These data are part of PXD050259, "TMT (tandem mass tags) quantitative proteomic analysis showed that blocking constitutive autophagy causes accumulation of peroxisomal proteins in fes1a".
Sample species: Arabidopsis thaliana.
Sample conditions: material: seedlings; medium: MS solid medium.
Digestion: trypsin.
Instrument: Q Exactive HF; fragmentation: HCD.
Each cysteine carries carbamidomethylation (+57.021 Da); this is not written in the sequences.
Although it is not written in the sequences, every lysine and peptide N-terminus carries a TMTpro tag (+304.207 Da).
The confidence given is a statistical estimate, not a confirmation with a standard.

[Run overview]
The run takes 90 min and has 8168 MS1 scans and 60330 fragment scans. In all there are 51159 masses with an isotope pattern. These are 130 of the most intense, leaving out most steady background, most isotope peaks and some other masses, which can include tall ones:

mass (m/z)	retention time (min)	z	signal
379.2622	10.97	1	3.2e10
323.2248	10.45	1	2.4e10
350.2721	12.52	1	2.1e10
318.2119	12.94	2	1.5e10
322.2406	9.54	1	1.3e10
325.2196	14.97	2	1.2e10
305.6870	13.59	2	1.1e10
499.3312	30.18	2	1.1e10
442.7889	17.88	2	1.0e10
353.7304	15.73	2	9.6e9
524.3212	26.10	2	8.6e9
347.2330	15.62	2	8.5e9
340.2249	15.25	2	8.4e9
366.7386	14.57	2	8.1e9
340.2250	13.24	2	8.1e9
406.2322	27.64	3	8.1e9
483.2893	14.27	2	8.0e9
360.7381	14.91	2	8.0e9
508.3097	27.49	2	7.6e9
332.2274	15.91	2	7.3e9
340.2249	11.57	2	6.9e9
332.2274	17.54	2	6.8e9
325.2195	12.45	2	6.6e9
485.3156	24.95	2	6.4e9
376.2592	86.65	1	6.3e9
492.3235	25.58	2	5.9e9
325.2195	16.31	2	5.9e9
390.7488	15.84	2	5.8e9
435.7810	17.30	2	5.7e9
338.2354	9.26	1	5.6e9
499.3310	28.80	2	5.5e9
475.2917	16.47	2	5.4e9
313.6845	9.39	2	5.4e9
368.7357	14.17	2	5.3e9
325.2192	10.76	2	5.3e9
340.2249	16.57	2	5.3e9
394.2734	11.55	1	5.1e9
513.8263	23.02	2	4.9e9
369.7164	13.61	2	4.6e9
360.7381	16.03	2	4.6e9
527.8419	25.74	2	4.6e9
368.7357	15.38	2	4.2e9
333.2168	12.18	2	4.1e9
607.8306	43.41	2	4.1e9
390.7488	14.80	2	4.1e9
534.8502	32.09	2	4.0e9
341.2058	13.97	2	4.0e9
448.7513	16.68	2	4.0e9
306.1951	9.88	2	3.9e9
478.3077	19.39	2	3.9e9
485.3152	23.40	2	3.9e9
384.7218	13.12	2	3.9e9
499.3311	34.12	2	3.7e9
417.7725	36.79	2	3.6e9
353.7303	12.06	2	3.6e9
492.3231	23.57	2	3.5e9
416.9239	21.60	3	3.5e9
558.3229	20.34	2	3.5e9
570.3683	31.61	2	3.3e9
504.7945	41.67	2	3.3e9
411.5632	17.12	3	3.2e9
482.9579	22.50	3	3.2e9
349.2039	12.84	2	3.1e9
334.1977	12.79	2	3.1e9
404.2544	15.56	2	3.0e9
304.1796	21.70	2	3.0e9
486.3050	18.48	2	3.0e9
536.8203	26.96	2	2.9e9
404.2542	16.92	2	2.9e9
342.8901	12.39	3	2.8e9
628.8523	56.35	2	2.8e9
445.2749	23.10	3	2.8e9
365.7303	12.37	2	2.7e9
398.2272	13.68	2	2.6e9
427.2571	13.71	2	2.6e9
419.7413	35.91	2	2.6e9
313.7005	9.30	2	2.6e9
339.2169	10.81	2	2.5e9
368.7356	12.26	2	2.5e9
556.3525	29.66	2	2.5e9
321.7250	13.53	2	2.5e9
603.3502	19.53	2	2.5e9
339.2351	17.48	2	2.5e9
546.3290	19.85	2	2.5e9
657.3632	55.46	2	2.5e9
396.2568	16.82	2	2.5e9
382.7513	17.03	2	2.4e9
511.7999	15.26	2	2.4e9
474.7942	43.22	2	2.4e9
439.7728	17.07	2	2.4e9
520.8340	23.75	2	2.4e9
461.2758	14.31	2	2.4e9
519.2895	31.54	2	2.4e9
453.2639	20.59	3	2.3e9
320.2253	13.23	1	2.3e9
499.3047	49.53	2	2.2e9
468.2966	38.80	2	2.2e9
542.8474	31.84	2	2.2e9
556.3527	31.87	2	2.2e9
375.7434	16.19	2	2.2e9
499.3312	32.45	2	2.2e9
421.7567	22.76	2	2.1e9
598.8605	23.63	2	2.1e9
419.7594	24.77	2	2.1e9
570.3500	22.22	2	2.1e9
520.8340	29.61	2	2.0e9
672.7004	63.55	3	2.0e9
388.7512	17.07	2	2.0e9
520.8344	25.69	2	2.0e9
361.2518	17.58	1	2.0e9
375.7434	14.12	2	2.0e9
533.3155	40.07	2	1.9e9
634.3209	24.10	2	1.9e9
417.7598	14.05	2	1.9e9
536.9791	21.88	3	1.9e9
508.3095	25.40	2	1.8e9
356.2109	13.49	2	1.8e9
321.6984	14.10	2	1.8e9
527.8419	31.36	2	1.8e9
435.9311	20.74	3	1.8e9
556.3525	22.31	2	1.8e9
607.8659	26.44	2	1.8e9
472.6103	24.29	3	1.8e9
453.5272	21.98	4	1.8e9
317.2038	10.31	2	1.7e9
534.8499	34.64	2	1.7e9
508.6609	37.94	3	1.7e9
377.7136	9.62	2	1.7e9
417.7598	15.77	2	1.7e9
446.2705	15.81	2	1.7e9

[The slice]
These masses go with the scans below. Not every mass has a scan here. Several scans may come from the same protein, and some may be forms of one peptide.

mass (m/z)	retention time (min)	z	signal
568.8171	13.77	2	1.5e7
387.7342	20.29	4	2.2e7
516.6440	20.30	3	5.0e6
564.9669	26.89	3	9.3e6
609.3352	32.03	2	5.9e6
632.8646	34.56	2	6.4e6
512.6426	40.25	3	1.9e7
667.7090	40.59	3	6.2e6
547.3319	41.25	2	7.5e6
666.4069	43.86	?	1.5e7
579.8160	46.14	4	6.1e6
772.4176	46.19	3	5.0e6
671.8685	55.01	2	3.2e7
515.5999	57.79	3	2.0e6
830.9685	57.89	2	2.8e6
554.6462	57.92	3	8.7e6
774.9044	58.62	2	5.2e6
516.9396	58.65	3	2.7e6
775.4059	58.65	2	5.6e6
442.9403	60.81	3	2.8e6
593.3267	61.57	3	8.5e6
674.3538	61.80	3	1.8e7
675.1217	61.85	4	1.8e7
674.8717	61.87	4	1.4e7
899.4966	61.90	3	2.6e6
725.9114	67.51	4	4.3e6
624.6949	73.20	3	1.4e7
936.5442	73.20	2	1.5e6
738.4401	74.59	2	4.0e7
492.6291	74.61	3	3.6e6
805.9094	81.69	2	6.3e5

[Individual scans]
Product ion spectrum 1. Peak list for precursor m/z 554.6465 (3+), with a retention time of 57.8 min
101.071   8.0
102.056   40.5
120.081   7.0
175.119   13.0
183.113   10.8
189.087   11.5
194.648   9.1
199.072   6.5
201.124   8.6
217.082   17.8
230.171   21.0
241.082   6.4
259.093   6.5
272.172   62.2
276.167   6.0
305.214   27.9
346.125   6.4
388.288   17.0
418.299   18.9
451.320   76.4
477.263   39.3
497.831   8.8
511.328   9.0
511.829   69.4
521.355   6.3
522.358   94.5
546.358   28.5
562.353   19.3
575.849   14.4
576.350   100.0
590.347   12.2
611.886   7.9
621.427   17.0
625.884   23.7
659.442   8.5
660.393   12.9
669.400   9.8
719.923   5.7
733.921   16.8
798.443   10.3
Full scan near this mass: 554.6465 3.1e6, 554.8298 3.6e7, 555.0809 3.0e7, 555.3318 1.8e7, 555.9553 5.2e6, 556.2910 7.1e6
ID: IQIQTLGDTDPR isolated at M+1 (confidence 50%); else something else (confidence 50%)
Source protein: Protein KINESIN LIGHT CHAIN-RELATED 1 (KLCR1, O81629), if the peptide is right
Peak labels: y(1) +R (175.119), y(2) +P (272.172), b(1) +I (418.299), b(2) +Q (546.358), b(3) +I (659.442), imm. Q (101.071), cleaved tag (305.214)

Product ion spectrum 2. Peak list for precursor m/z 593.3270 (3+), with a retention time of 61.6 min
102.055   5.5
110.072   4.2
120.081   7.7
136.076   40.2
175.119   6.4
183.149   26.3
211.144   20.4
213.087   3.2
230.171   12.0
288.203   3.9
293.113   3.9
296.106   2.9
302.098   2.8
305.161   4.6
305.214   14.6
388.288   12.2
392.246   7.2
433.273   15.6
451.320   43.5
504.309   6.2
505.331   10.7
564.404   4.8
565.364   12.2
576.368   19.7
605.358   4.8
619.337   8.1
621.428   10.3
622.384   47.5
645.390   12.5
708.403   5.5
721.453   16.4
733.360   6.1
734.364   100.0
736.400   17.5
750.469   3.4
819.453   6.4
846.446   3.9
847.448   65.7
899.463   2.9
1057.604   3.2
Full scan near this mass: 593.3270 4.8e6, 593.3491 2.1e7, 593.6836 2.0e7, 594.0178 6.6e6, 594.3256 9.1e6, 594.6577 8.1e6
ID: SIACYEEGLK (confidence 99%)
Source protein: Protein KINESIN LIGHT CHAIN-RELATED 1 (KLCR1, O81629)
Peak labels: y(1) +K (451.320), y(2) +L (564.404), y(3) +G (621.428), y(4) +E (750.469), b(1) +S (392.246), b(2) +I (505.331), b(3) +A (576.368), b(4) +C (736.400), b(5) +Y (899.463), a(4) (708.403), imm. E (102.055), imm. Y (136.076), cleaved tag (305.214)

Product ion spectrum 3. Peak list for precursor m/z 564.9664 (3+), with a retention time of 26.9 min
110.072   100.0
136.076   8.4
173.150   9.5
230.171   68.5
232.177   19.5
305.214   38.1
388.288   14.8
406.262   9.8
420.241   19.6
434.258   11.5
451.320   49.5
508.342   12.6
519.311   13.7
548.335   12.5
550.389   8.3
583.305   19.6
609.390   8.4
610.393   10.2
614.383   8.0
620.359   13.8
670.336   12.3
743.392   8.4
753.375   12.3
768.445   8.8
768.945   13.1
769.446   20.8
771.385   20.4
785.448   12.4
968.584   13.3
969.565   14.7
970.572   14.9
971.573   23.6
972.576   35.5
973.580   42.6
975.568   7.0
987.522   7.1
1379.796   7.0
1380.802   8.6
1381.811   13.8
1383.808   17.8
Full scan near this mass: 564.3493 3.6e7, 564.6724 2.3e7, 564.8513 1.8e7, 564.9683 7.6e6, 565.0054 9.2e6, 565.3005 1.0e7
ID: YDSTHGNYK (confidence 98%)
Source protein: Glyceraldehyde-3-phosphate dehydrogenase GAPCP2, chloroplastic (GAPCP2, Q5E924)
Peak labels: y(1) +K (451.320), y(2) +Y (614.383), y(4) +GN (785.448), b(2) +YD (583.305), b(3) +S (670.336), b(4) +T (771.385), b(4)-H2O (753.375), a(4) (743.392), imm. H (110.072), imm. Y (136.076), cleaved tag (305.214)

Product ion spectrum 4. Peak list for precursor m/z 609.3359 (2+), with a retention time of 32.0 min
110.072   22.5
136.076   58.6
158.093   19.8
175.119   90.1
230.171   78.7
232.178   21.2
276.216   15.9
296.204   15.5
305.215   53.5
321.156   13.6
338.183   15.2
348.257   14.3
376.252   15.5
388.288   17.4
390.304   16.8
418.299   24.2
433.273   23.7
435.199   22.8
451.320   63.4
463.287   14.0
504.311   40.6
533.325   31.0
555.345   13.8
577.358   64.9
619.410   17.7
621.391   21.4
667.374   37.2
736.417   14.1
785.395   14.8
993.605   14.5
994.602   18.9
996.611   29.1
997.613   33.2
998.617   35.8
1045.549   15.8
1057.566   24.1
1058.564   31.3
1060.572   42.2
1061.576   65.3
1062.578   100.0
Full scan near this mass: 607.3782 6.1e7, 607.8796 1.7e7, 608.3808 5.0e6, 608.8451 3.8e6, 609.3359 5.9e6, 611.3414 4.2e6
ID: QAYVNYR (confidence 99%)
Source protein: Berberine bridge enzyme-like 24 (At5g44380, Q9FKV0) (or a close relative)
Peak labels: y(1) +R (175.119), y(2) +Y (338.183), y(6) (785.395), b(1) +Q (433.273), b(2) +A (504.311), b(3) +Y (667.374), y(1)-NH3 (158.093), y(2)-NH3 (321.156), y(3)-NH3 (435.199), imm. Y (136.076), cleaved tag (305.215)

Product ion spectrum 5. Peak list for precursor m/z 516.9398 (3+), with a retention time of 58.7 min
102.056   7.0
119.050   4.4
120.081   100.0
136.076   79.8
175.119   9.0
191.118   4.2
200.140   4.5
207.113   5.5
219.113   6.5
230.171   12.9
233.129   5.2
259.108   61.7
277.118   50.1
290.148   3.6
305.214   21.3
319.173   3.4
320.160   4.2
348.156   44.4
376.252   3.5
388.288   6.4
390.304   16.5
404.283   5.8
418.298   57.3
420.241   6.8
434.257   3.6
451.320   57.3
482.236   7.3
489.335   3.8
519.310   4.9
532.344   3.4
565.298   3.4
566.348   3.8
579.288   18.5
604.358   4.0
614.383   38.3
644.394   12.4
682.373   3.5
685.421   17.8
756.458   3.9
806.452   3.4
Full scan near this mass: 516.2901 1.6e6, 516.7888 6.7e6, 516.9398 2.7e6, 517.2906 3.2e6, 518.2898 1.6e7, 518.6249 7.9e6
ID: IPEYYPYGSR (confidence 99%)
Source protein: Glucose-6-phosphate 1-dehydrogenase 2, chloroplastic (G6PD2, Q9FY99)
Peak labels: y(1) +R (175.119), y(3) +GS (319.173), y(4) +Y (482.236), y(5) +P (579.288), y(5)^2 (290.148), b(1) +I (418.298), b(3) +PE (644.394), a(1) (390.304), imm. E (102.056), imm. Y (136.076), cleaved tag (305.214)

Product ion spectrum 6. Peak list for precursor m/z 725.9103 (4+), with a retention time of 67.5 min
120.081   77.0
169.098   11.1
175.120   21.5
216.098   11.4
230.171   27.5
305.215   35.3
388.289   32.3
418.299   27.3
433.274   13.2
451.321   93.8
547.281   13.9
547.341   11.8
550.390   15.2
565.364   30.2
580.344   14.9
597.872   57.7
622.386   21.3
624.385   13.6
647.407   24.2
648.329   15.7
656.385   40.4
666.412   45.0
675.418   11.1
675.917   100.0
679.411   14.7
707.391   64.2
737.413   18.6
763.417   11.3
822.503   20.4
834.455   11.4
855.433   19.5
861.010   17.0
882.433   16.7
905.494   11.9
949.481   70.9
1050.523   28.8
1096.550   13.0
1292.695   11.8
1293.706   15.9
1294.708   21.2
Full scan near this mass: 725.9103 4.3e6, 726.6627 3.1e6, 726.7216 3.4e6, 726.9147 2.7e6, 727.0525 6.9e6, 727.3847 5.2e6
ID: KASLADVGVVGDLSNEDGNK (confidence 90%)
Source protein: Clathrin interactor EPSIN 1 (EPSIN1, Q8VY07)
Peak labels: y(1) +K (451.321), y(2) +N (565.364), y(3) +G (622.386), y(4) +D (737.413), y(9)^2 (648.329), b(6)^2 (597.872), b(7)^2 +V (647.407), b(8)^2 +G (675.917), b(12)^2 (861.010), cleaved tag (305.215)
Further peaks fit a co-eluting peptide: IEESADFQMGVTNK (3+), giving b(2) (547.341), y(3) (666.412), b(4) (763.417), y(5) (822.503), b(5) (834.455), b(6) (949.481), b(7) (1096.550)

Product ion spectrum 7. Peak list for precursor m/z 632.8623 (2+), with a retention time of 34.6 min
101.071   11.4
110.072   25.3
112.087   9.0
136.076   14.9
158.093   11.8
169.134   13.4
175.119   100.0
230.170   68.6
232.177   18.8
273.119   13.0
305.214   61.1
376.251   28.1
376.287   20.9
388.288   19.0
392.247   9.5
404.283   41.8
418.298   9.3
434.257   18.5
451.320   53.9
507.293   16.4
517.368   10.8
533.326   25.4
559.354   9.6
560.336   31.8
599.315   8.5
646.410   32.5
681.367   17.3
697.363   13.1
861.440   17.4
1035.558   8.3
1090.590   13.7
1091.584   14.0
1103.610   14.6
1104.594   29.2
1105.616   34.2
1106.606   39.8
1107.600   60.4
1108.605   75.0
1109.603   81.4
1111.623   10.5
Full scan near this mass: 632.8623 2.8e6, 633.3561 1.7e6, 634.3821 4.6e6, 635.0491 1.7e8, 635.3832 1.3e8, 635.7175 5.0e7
ID: VLGQSSVDR (confidence 90%)
Source protein: 26S rRNA (cytosine-C(5))-methyltransferase NOP2B (NOP2B, Q8VYM6)
Peak labels: y(1) +R (175.119), y(8) (861.440), b(1) +V (404.283), b(2) +L (517.368), y(1)-NH3 (158.093), y(2)-NH3 (273.119), a(1) (376.287), imm. Q (101.071), imm. R-NH3 (112.087), cleaved tag (305.214)

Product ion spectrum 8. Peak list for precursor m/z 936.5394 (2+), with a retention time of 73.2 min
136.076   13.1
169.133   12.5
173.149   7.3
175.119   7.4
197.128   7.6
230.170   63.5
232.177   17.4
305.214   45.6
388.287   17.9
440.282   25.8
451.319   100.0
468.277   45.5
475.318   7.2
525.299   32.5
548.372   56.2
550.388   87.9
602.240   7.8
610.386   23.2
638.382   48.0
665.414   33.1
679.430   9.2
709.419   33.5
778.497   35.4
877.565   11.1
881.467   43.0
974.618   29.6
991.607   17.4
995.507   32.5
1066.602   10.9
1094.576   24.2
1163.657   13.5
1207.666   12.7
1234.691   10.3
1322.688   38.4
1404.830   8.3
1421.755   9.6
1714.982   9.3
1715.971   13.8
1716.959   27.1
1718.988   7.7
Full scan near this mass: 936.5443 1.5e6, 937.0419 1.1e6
ID: YGLAGDNVLDVK (confidence 99%)
Source protein: Berberine bridge enzyme-like 24 (At5g44380, Q9FKV0)
Peak labels: y(1) +K (451.319), y(2) +V (550.388), y(3) +D (665.414), y(4) +L (778.497), y(5) +V (877.565), y(6) +N (991.607), y(8) +GD (1163.657), y(9) +A (1234.691), b(1) +Y (468.277), b(2) +G (525.299), b(3) +L (638.382), b(4) +A (709.419), b(6) +GD (881.467), b(7) +N (995.507), b(8) +V (1094.576), b(9) +L (1207.666), b(10) +D (1322.688), b(11) +V (1421.755), a(1) (440.282), a(3) (610.386), imm. Y (136.076), cleaved tag (305.214)

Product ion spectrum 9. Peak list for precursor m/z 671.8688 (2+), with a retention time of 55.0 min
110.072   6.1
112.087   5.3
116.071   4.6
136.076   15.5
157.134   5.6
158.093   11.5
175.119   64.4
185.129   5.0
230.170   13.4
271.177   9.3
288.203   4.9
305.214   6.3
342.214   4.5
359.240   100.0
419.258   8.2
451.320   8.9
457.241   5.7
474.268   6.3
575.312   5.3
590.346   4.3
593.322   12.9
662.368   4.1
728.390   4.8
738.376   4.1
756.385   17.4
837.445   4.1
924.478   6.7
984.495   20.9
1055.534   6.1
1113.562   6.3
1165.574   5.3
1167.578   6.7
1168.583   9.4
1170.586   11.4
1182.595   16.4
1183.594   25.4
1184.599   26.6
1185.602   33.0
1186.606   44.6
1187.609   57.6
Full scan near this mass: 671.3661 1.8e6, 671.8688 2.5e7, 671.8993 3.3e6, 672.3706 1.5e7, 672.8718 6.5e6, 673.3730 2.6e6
ID: NSSYLDALR (confidence 99%)
Source protein: Flavonol 7-O-rhamnosyltransferase (UGT89C1, Q9LNE6)
Peak labels: y(1) +R (175.119), y(2) +L (288.203), y(3) +A (359.240), y(4) +D (474.268), y(7) +SYL (837.445), y(8) +S (924.478), b(1) +N (419.258), b(3) +SS (593.322), b(4) +Y (756.385), b(6) +LD (984.495), b(7) +A (1055.534), y(1)-NH3 (158.093), y(2)-NH3 (271.177), y(3)-NH3 (342.214), y(4)-NH3 (457.241), b(3)-H2O (575.312), b(4)-H2O (738.376), a(4) (728.390), internal-AL-CO (157.134), internal-AL (185.129), imm. R-NH3 (112.087), imm. Y (136.076), cleaved tag (305.214)

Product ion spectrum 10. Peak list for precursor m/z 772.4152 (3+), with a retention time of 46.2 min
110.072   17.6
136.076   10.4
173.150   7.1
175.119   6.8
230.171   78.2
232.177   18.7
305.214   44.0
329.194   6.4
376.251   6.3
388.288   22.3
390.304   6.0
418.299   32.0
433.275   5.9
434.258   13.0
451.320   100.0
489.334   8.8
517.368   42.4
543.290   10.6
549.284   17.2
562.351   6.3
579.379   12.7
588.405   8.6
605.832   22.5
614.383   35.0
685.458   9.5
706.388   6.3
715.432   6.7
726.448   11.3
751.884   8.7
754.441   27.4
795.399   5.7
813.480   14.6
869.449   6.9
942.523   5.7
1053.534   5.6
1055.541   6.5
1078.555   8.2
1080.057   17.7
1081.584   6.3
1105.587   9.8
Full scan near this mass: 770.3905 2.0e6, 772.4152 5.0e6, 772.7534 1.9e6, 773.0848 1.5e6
ID: EDKNDYESFQK (confidence 99%)
Source protein: Clathrin interactor EPSIN 1 (EPSIN1, Q8VY07)
Peak labels: y(1) +K (451.320), y(2) +Q (579.379), y(3) +F (726.448), y(4) +S (813.480), y(5) +E (942.523), y(6) +Y (1105.587), b(1) +E (434.258), b(2) +D (549.284), b(5)^2 +KND (605.832), b(7)^2 +YE (751.884), b(8)^2 +S (795.399), y(2)-NH3 (562.351), imm. Y (136.076), cleaved tag (305.214)

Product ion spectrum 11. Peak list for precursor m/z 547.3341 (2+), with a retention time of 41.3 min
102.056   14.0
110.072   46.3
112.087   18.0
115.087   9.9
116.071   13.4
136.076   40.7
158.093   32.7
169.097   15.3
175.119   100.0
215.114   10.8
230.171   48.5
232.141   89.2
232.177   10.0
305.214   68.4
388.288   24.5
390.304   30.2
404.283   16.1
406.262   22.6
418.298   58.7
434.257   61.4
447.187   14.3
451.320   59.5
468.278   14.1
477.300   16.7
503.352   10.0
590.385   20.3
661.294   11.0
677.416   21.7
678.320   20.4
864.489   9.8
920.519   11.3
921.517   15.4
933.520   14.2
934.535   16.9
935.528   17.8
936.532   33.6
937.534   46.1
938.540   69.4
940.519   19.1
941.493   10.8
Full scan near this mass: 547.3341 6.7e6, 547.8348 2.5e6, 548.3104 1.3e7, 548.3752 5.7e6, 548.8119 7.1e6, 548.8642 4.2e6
ID: VVSLSER (confidence 50%); else VVDTTVR (confidence 10%); else something else (confidence 40%)
Different peptides fit this precursor.
Source protein: Protein phosphatase 2C 70 (KAPP, P46014), if the peptide is right
Peak labels for the first candidate: y(1) +R (175.119), b(1) +V (404.283), b(2) +V (503.352), b(3) +S (590.385), y(1)-NH3 (158.093), imm. E (102.056), imm. R-NH3 (112.087), cleaved tag (305.214)

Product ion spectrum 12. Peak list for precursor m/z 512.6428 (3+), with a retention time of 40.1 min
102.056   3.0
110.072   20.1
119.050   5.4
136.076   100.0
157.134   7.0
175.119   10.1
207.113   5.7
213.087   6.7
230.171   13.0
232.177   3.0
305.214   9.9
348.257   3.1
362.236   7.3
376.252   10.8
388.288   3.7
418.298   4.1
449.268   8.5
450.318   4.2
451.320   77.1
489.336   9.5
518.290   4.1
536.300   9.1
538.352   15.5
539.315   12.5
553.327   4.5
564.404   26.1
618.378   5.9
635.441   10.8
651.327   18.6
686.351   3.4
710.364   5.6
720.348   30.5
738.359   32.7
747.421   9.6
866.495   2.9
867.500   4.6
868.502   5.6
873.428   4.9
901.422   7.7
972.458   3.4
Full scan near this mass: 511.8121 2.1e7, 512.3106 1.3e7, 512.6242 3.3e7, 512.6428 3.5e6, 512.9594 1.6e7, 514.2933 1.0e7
ID: AIEELHSK isolated at M+1 (confidence 99%)
Source protein: Heterogeneous nuclear ribonucleoprotein Q (LIF2, Q9ASP6)
Peak labels: y(1) +K (451.320), y(2) +S (538.352), b(1) +A (376.252), b(2) +I (489.336), b(3) +E (618.378), b(4) +E (747.421), a(1) (348.257), imm. E (102.056), imm. H (110.072), cleaved tag (305.214)

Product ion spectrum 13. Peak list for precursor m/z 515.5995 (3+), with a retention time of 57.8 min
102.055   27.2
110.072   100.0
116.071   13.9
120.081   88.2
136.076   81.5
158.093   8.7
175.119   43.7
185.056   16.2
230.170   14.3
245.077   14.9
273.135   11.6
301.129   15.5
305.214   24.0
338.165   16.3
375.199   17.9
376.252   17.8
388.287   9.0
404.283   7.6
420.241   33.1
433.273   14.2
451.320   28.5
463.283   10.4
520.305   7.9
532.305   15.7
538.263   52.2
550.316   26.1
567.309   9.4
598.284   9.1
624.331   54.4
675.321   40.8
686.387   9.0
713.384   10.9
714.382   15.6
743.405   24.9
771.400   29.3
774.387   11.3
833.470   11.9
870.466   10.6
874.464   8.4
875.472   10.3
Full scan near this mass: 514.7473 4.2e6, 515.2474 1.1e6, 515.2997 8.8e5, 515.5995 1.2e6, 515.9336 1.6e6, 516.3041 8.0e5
ID: DFGFVHYAER (confidence 99%)
Source protein: Heterogeneous nuclear ribonucleoprotein Q (LIF2, Q9ASP6)
Peak labels: y(1) +R (175.119), y(3) +AE (375.199), y(4) +Y (538.263), y(5) +H (675.321), y(5)^2 (338.165), y(6) +V (774.387), b(1) +D (420.241), b(2) +F (567.309), b(3) +G (624.331), b(4) +F (771.400), b(5) +V (870.466), y(1)-NH3 (158.093), a(4) (743.405), internal-HY-CO (273.135), internal-HY (301.129), imm. E (102.055), imm. H (110.072), imm. F (120.081), imm. Y (136.076), cleaved tag (305.214)

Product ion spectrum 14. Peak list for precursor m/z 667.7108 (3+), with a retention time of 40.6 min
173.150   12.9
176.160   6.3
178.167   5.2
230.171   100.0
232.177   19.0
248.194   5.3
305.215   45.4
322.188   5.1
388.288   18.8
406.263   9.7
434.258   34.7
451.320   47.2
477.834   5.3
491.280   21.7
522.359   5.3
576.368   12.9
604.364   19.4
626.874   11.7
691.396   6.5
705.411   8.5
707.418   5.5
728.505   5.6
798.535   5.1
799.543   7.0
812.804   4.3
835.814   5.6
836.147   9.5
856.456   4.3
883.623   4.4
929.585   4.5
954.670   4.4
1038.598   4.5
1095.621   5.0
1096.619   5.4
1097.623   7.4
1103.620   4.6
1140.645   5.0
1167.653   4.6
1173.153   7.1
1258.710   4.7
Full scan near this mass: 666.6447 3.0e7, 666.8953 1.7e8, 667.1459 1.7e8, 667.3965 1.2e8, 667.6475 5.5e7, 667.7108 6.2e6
ID: unassigned

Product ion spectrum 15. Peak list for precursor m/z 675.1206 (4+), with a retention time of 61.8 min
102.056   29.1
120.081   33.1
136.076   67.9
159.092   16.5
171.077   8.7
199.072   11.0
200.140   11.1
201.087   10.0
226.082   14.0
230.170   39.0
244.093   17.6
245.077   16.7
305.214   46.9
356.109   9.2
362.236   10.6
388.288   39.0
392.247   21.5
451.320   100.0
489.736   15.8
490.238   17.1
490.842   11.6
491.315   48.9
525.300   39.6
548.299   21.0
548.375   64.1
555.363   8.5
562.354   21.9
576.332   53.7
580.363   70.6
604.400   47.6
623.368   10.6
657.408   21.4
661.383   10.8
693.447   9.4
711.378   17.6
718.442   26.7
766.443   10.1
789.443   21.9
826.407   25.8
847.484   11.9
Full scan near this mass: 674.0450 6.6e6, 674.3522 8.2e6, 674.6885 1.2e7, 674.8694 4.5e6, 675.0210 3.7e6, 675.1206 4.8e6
ID: SVLNEEDEYGFEKPK isolated at M+1 (confidence 99%)
Source protein: hypothetical protein (AT9943_LOCUS19327, A0A7G2FF25)
Peak labels: y(1) +K (451.320), y(2) +P (548.375), y(3)^2 +K (490.842), y(4)^2 +E (555.363), y(6)^2 +GF (657.408), b(1) +S (392.247), b(2) +V (491.315), b(3) +L (604.400), b(4) +N (718.442), b(5) +E (847.484), internal-NE-H2O (226.082), internal-NE (244.093), internal-ED (245.077), internal-EK (562.354), internal-GFEK (766.443), imm. E (102.056), imm. F (120.081), imm. Y (136.076), cleaved tag (305.214)

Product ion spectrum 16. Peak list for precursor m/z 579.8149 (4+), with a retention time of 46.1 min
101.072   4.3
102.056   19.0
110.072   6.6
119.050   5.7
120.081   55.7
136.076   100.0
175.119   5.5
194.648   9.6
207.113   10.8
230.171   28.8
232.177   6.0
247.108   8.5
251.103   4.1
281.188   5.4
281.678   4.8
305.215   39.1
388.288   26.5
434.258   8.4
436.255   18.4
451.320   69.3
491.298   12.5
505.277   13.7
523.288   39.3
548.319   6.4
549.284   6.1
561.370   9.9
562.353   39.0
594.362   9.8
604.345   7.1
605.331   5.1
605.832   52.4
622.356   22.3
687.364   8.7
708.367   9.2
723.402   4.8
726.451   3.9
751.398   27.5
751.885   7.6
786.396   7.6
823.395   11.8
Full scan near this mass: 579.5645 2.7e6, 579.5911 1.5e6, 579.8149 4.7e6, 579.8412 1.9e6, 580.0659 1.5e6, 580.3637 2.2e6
ID: EDKNDYESFQK isolated at M+1 (confidence 99%)
Source protein: Clathrin interactor EPSIN 1 (EPSIN1, Q8VY07)
Peak labels: y(1) +K (451.320), y(3) +FQ (726.451), b(1) +E (434.258), b(2) +D (549.284), b(3)^2 +K (491.298), b(4)^2 +N (548.319), b(5)^2 +D (605.832), b(6)^2 +Y (687.364), b(7)^2 +E (751.885), y(2)-H2O (561.370), y(2)-NH3 (562.353), y(2)-NH3^2 (281.678), b(8)-H2O^2 (786.396), imm. Q (101.072), imm. E (102.056), imm. F (120.081), imm. Y (136.076), cleaved tag (305.215)

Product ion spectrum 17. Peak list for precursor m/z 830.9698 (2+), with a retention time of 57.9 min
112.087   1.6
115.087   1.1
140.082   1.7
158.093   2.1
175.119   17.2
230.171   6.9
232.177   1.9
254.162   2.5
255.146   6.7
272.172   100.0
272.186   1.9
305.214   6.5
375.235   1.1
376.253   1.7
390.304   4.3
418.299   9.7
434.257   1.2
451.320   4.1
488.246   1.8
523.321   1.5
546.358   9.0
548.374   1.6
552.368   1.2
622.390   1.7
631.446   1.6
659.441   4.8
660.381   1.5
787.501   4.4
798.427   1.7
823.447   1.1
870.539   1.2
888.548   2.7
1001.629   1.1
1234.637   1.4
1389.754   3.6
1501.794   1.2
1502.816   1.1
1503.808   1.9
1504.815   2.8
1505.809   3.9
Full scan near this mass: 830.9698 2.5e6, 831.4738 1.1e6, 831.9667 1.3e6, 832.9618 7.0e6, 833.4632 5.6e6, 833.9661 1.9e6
ID: IQIQTLGDTDPR (confidence 90%)
Source protein: Protein KINESIN LIGHT CHAIN-RELATED 1 (KLCR1, O81629)
Peak labels: y(1) +R (175.119), y(2) +P (272.172), y(4) +TD (488.246), b(1) +I (418.299), b(2) +Q (546.358), b(3) +I (659.441), b(4) +Q (787.501), b(5) +T (888.548), b(6) +L (1001.629), b(10) (1389.754), y(1)-NH3 (158.093), y(2)-H2O (254.162), y(2)-NH3 (255.146), b(5)-H2O (870.539), a(1) (390.304), a(3) (631.446), imm. R-NH3 (112.087), cleaved tag (305.214)

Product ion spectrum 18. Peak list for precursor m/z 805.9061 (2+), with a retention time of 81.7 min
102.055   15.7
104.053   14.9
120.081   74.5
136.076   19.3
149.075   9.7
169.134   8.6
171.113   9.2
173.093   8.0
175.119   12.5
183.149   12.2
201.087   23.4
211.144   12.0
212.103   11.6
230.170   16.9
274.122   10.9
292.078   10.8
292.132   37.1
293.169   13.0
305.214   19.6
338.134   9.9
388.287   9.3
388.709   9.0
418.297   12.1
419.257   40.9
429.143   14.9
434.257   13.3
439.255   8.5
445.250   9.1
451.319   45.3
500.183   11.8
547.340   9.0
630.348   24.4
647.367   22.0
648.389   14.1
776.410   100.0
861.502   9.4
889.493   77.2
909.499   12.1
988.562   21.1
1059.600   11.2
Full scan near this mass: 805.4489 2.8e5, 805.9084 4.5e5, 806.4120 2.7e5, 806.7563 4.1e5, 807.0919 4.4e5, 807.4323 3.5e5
ID: NLDELVAEMCL (confidence 99%)
Source protein: Flavonol 7-O-rhamnosyltransferase (UGT89C1, Q9LNE6)
Peak labels: y(2) +CL (292.132), b(1) +N (419.257), b(3) +LD (647.367), b(4) +E (776.410), b(5) +L (889.493), b(6) +V (988.562), b(7) +A (1059.600), y(2)-H2O (274.122), a(5) (861.502), internal-VA (171.113), internal-AE-CO (173.093), internal-AE (201.087), internal-MC (292.078), imm. E (102.055), imm. M (104.053), cleaved tag (305.214)

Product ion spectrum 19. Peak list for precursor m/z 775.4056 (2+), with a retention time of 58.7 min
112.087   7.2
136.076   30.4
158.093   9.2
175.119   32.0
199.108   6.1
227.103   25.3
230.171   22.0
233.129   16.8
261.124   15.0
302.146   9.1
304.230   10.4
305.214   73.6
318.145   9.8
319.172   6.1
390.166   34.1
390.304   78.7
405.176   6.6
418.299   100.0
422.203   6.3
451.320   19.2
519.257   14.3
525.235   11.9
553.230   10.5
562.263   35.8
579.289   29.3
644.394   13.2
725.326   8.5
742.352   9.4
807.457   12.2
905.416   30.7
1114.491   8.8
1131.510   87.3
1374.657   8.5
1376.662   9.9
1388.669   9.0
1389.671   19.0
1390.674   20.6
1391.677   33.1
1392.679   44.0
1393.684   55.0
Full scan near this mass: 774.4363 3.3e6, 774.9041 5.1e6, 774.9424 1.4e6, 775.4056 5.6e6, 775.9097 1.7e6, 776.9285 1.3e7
ID: IPEYYPYGSR isolated at M+1 (confidence 99%)
Source protein: Glucose-6-phosphate 1-dehydrogenase 2, chloroplastic (G6PD2, Q9FY99)
Peak labels: y(1) +R (175.119), y(3) +GS (319.172), y(5) +PY (579.289), y(6) +Y (742.352), y(7) +Y (905.416), y(9) +PE (1131.510), b(1) +I (418.299), b(3) +PE (644.394), b(4) +Y (807.457), y(1)-NH3 (158.093), y(3)-NH3 (302.146), y(5)-NH3 (562.263), y(6)-NH3 (725.326), y(9)-NH3 (1114.491), a(1) (390.304), internal-PE-CO (199.108), internal-PE (227.103), internal-YP-CO (233.129), internal-YP (261.124), internal-PYG (318.145), internal-PEY (390.166), internal-PYGS (405.176), internal-PEYY (553.230), imm. R-NH3 (112.087), imm. Y (136.076), cleaved tag (305.214)

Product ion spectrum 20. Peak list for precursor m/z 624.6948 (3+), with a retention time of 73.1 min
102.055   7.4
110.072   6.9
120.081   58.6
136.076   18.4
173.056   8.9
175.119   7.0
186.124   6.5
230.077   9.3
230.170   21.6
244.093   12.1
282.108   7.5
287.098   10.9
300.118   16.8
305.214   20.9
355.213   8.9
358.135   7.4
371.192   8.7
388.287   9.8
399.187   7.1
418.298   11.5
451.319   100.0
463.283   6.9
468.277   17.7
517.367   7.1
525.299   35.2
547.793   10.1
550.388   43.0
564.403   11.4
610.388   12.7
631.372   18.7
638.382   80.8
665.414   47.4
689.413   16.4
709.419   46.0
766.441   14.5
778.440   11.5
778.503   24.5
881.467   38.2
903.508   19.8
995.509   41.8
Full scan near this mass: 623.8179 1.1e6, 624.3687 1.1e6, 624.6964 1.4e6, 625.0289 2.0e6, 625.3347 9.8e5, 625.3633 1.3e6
Same neutral mass as scan 8, at another charge and at about the same time. The peaks in common include scan 8's b(3), b(4), b(6), b(7), y(1), y(2), y(3) and y(4).
ID: YGLAGDNVLDVK (confidence 99%)
Source protein: Berberine bridge enzyme-like 24 (At5g44380, Q9FKV0)
Peak labels: y(1) +K (451.319), y(2) +V (550.388), y(3) +D (665.414), y(4) +L (778.503), b(1) +Y (468.277), b(2) +G (525.299), b(3) +L (638.382), b(4) +A (709.419), b(5) +G (766.441), b(6) +D (881.467), b(7) +N (995.509), a(3) (610.388), internal-GD (173.056), internal-DN (230.077), internal-AGD (244.093), internal-GDN (287.098), internal-AGDN (358.135), imm. Y (136.076), cleaved tag (305.214)

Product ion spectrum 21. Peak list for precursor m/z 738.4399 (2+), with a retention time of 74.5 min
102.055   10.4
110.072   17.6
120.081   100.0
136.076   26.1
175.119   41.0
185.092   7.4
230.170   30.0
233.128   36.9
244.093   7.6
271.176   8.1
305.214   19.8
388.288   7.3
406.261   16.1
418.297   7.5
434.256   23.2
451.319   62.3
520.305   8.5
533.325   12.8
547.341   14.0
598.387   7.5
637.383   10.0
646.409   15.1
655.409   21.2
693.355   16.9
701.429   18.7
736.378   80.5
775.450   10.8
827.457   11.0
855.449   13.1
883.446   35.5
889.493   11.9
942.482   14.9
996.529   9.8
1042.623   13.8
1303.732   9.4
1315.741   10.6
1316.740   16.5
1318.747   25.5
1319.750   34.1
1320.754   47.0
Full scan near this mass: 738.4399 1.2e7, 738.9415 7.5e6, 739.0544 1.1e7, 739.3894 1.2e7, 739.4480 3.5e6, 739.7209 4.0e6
ID: ELVENLSVLR (confidence 99%)
Source protein: Glucose-6-phosphate 1-dehydrogenase 2, chloroplastic (G6PD2, Q9FY99) (or a close relative)
Peak labels: y(1) +R (175.119), y(6) (701.429), y(9) +LVE (1042.623), b(1) +E (434.256), b(2) +L (547.341), b(3) +V (646.409), b(4) +E (775.450), b(5) +N (889.493), y(2)-NH3 (271.176), a(1) (406.261), imm. E (102.055), cleaved tag (305.214)

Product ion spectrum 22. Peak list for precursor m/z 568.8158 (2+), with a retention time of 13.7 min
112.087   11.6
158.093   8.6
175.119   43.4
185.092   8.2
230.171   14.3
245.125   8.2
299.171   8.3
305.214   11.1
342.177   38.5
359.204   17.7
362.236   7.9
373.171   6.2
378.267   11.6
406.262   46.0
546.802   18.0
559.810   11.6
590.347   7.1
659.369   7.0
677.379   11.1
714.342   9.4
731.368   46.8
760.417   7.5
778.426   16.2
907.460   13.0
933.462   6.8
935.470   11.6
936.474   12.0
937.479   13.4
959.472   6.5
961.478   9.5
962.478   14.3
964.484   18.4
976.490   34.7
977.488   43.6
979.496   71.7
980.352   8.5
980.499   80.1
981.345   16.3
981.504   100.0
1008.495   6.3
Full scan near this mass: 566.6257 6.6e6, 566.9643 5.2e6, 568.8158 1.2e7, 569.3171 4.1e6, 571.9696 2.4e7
ID: TPSSTPSR (confidence 99%)
Source protein: Protein KINESIN LIGHT CHAIN-RELATED 1 (KLCR1, O81629)
Peak labels: y(1) +R (175.119), y(3) +PS (359.204), y(7) (731.368), b(1) +T (406.262), b(3) +PS (590.347), b(4) +S (677.379), b(5) +T (778.426), y(1)-NH3 (158.093), y(2)-NH3 (245.125), y(3)-NH3 (342.177), y(7)-NH3 (714.342), b(4)-H2O (659.369), b(5)-H2O (760.417), a(1) (378.267), p-H2O^2 (559.810), internal-PSST (373.171), imm. R-NH3 (112.087), cleaved tag (305.214)

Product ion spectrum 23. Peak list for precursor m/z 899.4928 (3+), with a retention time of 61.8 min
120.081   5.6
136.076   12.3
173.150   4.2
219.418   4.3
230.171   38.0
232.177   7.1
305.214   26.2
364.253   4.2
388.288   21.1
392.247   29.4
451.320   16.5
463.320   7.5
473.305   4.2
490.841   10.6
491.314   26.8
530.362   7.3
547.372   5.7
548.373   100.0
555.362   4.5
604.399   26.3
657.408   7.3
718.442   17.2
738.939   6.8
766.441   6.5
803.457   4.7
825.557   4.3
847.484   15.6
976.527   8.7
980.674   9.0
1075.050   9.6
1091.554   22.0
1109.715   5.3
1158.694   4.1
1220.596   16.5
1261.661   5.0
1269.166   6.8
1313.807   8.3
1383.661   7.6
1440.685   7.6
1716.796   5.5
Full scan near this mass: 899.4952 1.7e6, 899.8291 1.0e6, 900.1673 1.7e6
ID: SVLNEEDEYGFEKPK (confidence 99%)
Source protein: hypothetical protein (AT9943_LOCUS19327, A0A7G2FF25)
Peak labels: y(1) +K (451.320), y(2) +P (548.373), y(3) +K (980.674), y(3)^2 (490.841), y(4) +E (1109.715), y(4)^2 (555.362), y(6) +GF (1313.807), y(6)^2 (657.408), y(7)^2 +Y (738.939), y(8)^2 +E (803.457), b(1) +S (392.247), b(2) +V (491.314), b(3) +L (604.399), b(4) +N (718.442), b(5) +E (847.484), b(6) +E (976.527), b(7) +D (1091.554), b(8) +E (1220.596), b(9) +Y (1383.661), b(10) +G (1440.685), b(12) +FE (1716.796), b(13)^2 +K (1075.050), y(2)-H2O (530.362), b(2)-H2O (473.305), a(1) (364.253), a(2) (463.320), internal-GFEK (766.441), imm. F (120.081), imm. Y (136.076), cleaved tag (305.214)

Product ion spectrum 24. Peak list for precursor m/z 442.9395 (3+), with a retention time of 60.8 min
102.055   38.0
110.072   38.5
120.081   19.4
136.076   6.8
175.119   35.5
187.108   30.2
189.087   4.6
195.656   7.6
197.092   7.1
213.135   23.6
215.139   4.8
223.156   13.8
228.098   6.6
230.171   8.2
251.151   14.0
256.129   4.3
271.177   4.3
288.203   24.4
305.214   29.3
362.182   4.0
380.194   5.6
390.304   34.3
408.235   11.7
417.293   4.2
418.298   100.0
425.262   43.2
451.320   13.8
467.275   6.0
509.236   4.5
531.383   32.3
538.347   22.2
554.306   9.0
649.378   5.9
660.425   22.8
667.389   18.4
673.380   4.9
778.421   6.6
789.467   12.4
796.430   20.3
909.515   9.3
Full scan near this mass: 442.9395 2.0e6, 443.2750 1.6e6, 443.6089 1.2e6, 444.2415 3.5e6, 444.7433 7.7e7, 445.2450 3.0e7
ID: IIEEIHIR (confidence 99%)
Source protein: Berberine bridge enzyme-like 24 (At5g44380, Q9FKV0)
Peak labels: y(1) +R (175.119), y(2) +I (288.203), y(3) +H (425.262), y(3)^2 (213.135), y(4) +I (538.347), y(5) +E (667.389), y(6) +E (796.430), y(7) +I (909.515), b(1) +I (418.298), b(2) +I (531.383), b(3) +E (660.425), b(4) +E (789.467), y(2)-NH3 (271.177), y(3)-NH3 (408.235), y(5)-H2O (649.378), y(6)-H2O (778.421), a(1) (390.304), internal-IH-CO (223.156), internal-IH (251.151), internal-EIH-H2O (362.182), internal-EIH (380.194), internal-EEIH (509.236), imm. E (102.055), imm. H (110.072), cleaved tag (305.214)

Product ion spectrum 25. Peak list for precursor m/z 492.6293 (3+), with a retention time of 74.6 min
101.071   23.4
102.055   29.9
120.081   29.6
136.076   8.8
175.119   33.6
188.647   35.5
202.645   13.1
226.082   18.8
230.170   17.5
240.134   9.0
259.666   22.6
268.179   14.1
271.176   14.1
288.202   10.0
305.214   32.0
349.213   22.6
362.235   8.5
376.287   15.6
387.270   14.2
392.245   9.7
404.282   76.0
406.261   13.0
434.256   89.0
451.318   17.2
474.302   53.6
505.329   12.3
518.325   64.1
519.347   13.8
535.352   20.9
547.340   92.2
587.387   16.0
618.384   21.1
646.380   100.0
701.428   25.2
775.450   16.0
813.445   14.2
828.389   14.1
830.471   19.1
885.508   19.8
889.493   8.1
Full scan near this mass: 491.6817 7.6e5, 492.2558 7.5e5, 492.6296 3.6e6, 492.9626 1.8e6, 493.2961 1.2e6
The same neutral mass as scan 21, in a different charge state and at about the same time. Recurring here: that scan's b(1), b(2), b(4), b(5), y(1) and y(6).
ID: ELVENLSVLR (confidence 99%)
Source protein: Glucose-6-phosphate 1-dehydrogenase 2, chloroplastic (G6PD2, Q9FY99) (or a close relative)
Peak labels: y(1) +R (175.119), y(2) +L (288.202), y(3) +V (387.270), y(4) +S (474.302), y(5) +L (587.387), y(6) +N (701.428), y(7) +E (830.471), b(1) +E (434.256), b(2) +L (547.340), b(4) +VE (775.450), b(5) +N (889.493), y(2)-NH3 (271.176), y(7)-NH3 (813.445), a(1) (406.261), a(2) (519.347), imm. E (102.055), cleaved tag (305.214)

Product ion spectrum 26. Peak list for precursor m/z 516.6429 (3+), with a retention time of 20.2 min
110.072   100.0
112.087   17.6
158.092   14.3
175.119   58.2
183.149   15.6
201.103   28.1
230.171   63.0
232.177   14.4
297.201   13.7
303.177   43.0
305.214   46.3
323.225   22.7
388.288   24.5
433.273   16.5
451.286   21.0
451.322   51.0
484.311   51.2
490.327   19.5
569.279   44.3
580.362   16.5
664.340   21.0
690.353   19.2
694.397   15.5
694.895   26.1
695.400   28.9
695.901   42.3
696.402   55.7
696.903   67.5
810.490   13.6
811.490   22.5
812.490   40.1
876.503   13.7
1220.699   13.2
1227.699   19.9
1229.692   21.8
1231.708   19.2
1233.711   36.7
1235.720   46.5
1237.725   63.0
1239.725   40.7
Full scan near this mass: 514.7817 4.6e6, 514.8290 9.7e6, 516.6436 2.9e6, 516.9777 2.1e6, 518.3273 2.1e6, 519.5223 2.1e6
ID: LKEHEAGR (confidence 90%)
Source protein: Glucose-6-phosphate 1-dehydrogenase 2, chloroplastic (G6PD2, Q9FY99)
Peak labels: y(1) +R (175.119), y(3) +AG (303.177), y(5) +HE (569.279), b(3)^2 +LKE (490.327), y(1)-NH3 (158.092), imm. H (110.072), imm. R-NH3 (112.087), cleaved tag (305.214)

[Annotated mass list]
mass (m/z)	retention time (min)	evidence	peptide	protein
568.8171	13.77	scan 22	TPSSTPSR	KLCR1
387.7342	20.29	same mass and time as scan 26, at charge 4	LKEHEAGR	G6PD2
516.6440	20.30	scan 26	LKEHEAGR	G6PD2
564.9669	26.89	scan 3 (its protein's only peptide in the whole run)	YDSTHGNYK	GAPCP2 (rests on one peptide)
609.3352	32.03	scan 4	QAYVNYR	At5g44380 (or a close relative)
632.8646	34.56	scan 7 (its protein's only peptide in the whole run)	VLGQSSVDR	NOP2B (rests on one peptide)
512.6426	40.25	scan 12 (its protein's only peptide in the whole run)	AIEELHSK isolated at M+1	LIF2 (rests on one peptide)
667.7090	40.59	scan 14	unlabelled	-
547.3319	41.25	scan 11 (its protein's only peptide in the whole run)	VVSLSER (uncertain)	KAPP, if the peptide is right (rests on one peptide)
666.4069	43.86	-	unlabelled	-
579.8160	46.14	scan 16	EDKNDYESFQK isolated at M+1	EPSIN1
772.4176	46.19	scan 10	EDKNDYESFQK	EPSIN1
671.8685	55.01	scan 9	NSSYLDALR	UGT89C1
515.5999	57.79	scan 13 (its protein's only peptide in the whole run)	DFGFVHYAER	LIF2 (rests on one peptide)
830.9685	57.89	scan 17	IQIQTLGDTDPR	KLCR1
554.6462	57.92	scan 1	IQIQTLGDTDPR isolated at M+1 (uncertain)	KLCR1, if the peptide is right
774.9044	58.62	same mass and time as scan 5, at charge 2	IPEYYPYGSR	G6PD2
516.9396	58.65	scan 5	IPEYYPYGSR	G6PD2
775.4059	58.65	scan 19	IPEYYPYGSR isolated at M+1	G6PD2
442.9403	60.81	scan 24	IIEEIHIR	At5g44380
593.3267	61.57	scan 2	SIACYEEGLK	KLCR1
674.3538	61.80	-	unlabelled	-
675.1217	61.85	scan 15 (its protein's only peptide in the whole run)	SVLNEEDEYGFEKPK isolated at M+1	hypothetical protein (A0A7G2FF25) (rests on one peptide)
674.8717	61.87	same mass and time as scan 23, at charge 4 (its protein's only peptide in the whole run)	SVLNEEDEYGFEKPK	hypothetical protein (A0A7G2FF25) (rests on one peptide)
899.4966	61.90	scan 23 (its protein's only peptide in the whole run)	SVLNEEDEYGFEKPK	hypothetical protein (A0A7G2FF25) (rests on one peptide)
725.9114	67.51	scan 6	KASLADVGVVGDLSNEDGNK	EPSIN1
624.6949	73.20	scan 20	YGLAGDNVLDVK	At5g44380
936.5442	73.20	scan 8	YGLAGDNVLDVK	At5g44380
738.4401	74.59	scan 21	ELVENLSVLR	G6PD2 (or a close relative)
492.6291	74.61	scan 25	ELVENLSVLR	G6PD2 (or a close relative)
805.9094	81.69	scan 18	NLDELVAEMCL	UGT89C1

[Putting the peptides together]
- Scans 2, 17 and 22: 3 peptides of Protein KINESIN LIGHT CHAIN-RELATED 1 (KLCR1, O81629). These scans cover residues 40-47 and 202-223 of its 609 residues. Scan 1 may belong here too.
- Scans 4, 8, 20 and 24: 3 peptides of Berberine bridge enzyme-like 24 (At5g44380, Q9FKV0). These scans cover residues 205-216, 291-298 and 478-484 of its 541 residues. 1 of the peptides could also come from a close relative.
- Scans 5, 19, 21, 25 and 26: 3 peptides of Glucose-6-phosphate 1-dehydrogenase 2, chloroplastic (G6PD2, Q9FY99). These scans cover residues 207-214, 288-297 and 564-573 of its 596 residues. 1 of the peptides could also come from a close relative.
- Scans 6, 10 and 16: 2 peptides of Clathrin interactor EPSIN 1 (EPSIN1, Q8VY07). These scans cover residues 201-211 and 480-499 of its 560 residues.
- Scans 9 and 18: 2 peptides of Flavonol 7-O-rhamnosyltransferase (UGT89C1, Q9LNE6). These scans cover residues 47-55 and 425-435 of its 435 residues.
- Scans 12 and 13: 2 peptides of Heterogeneous nuclear ribonucleoprotein Q (LIF2, Q9ASP6). These scans cover residues 173-180 and 332-341 of its 495 residues.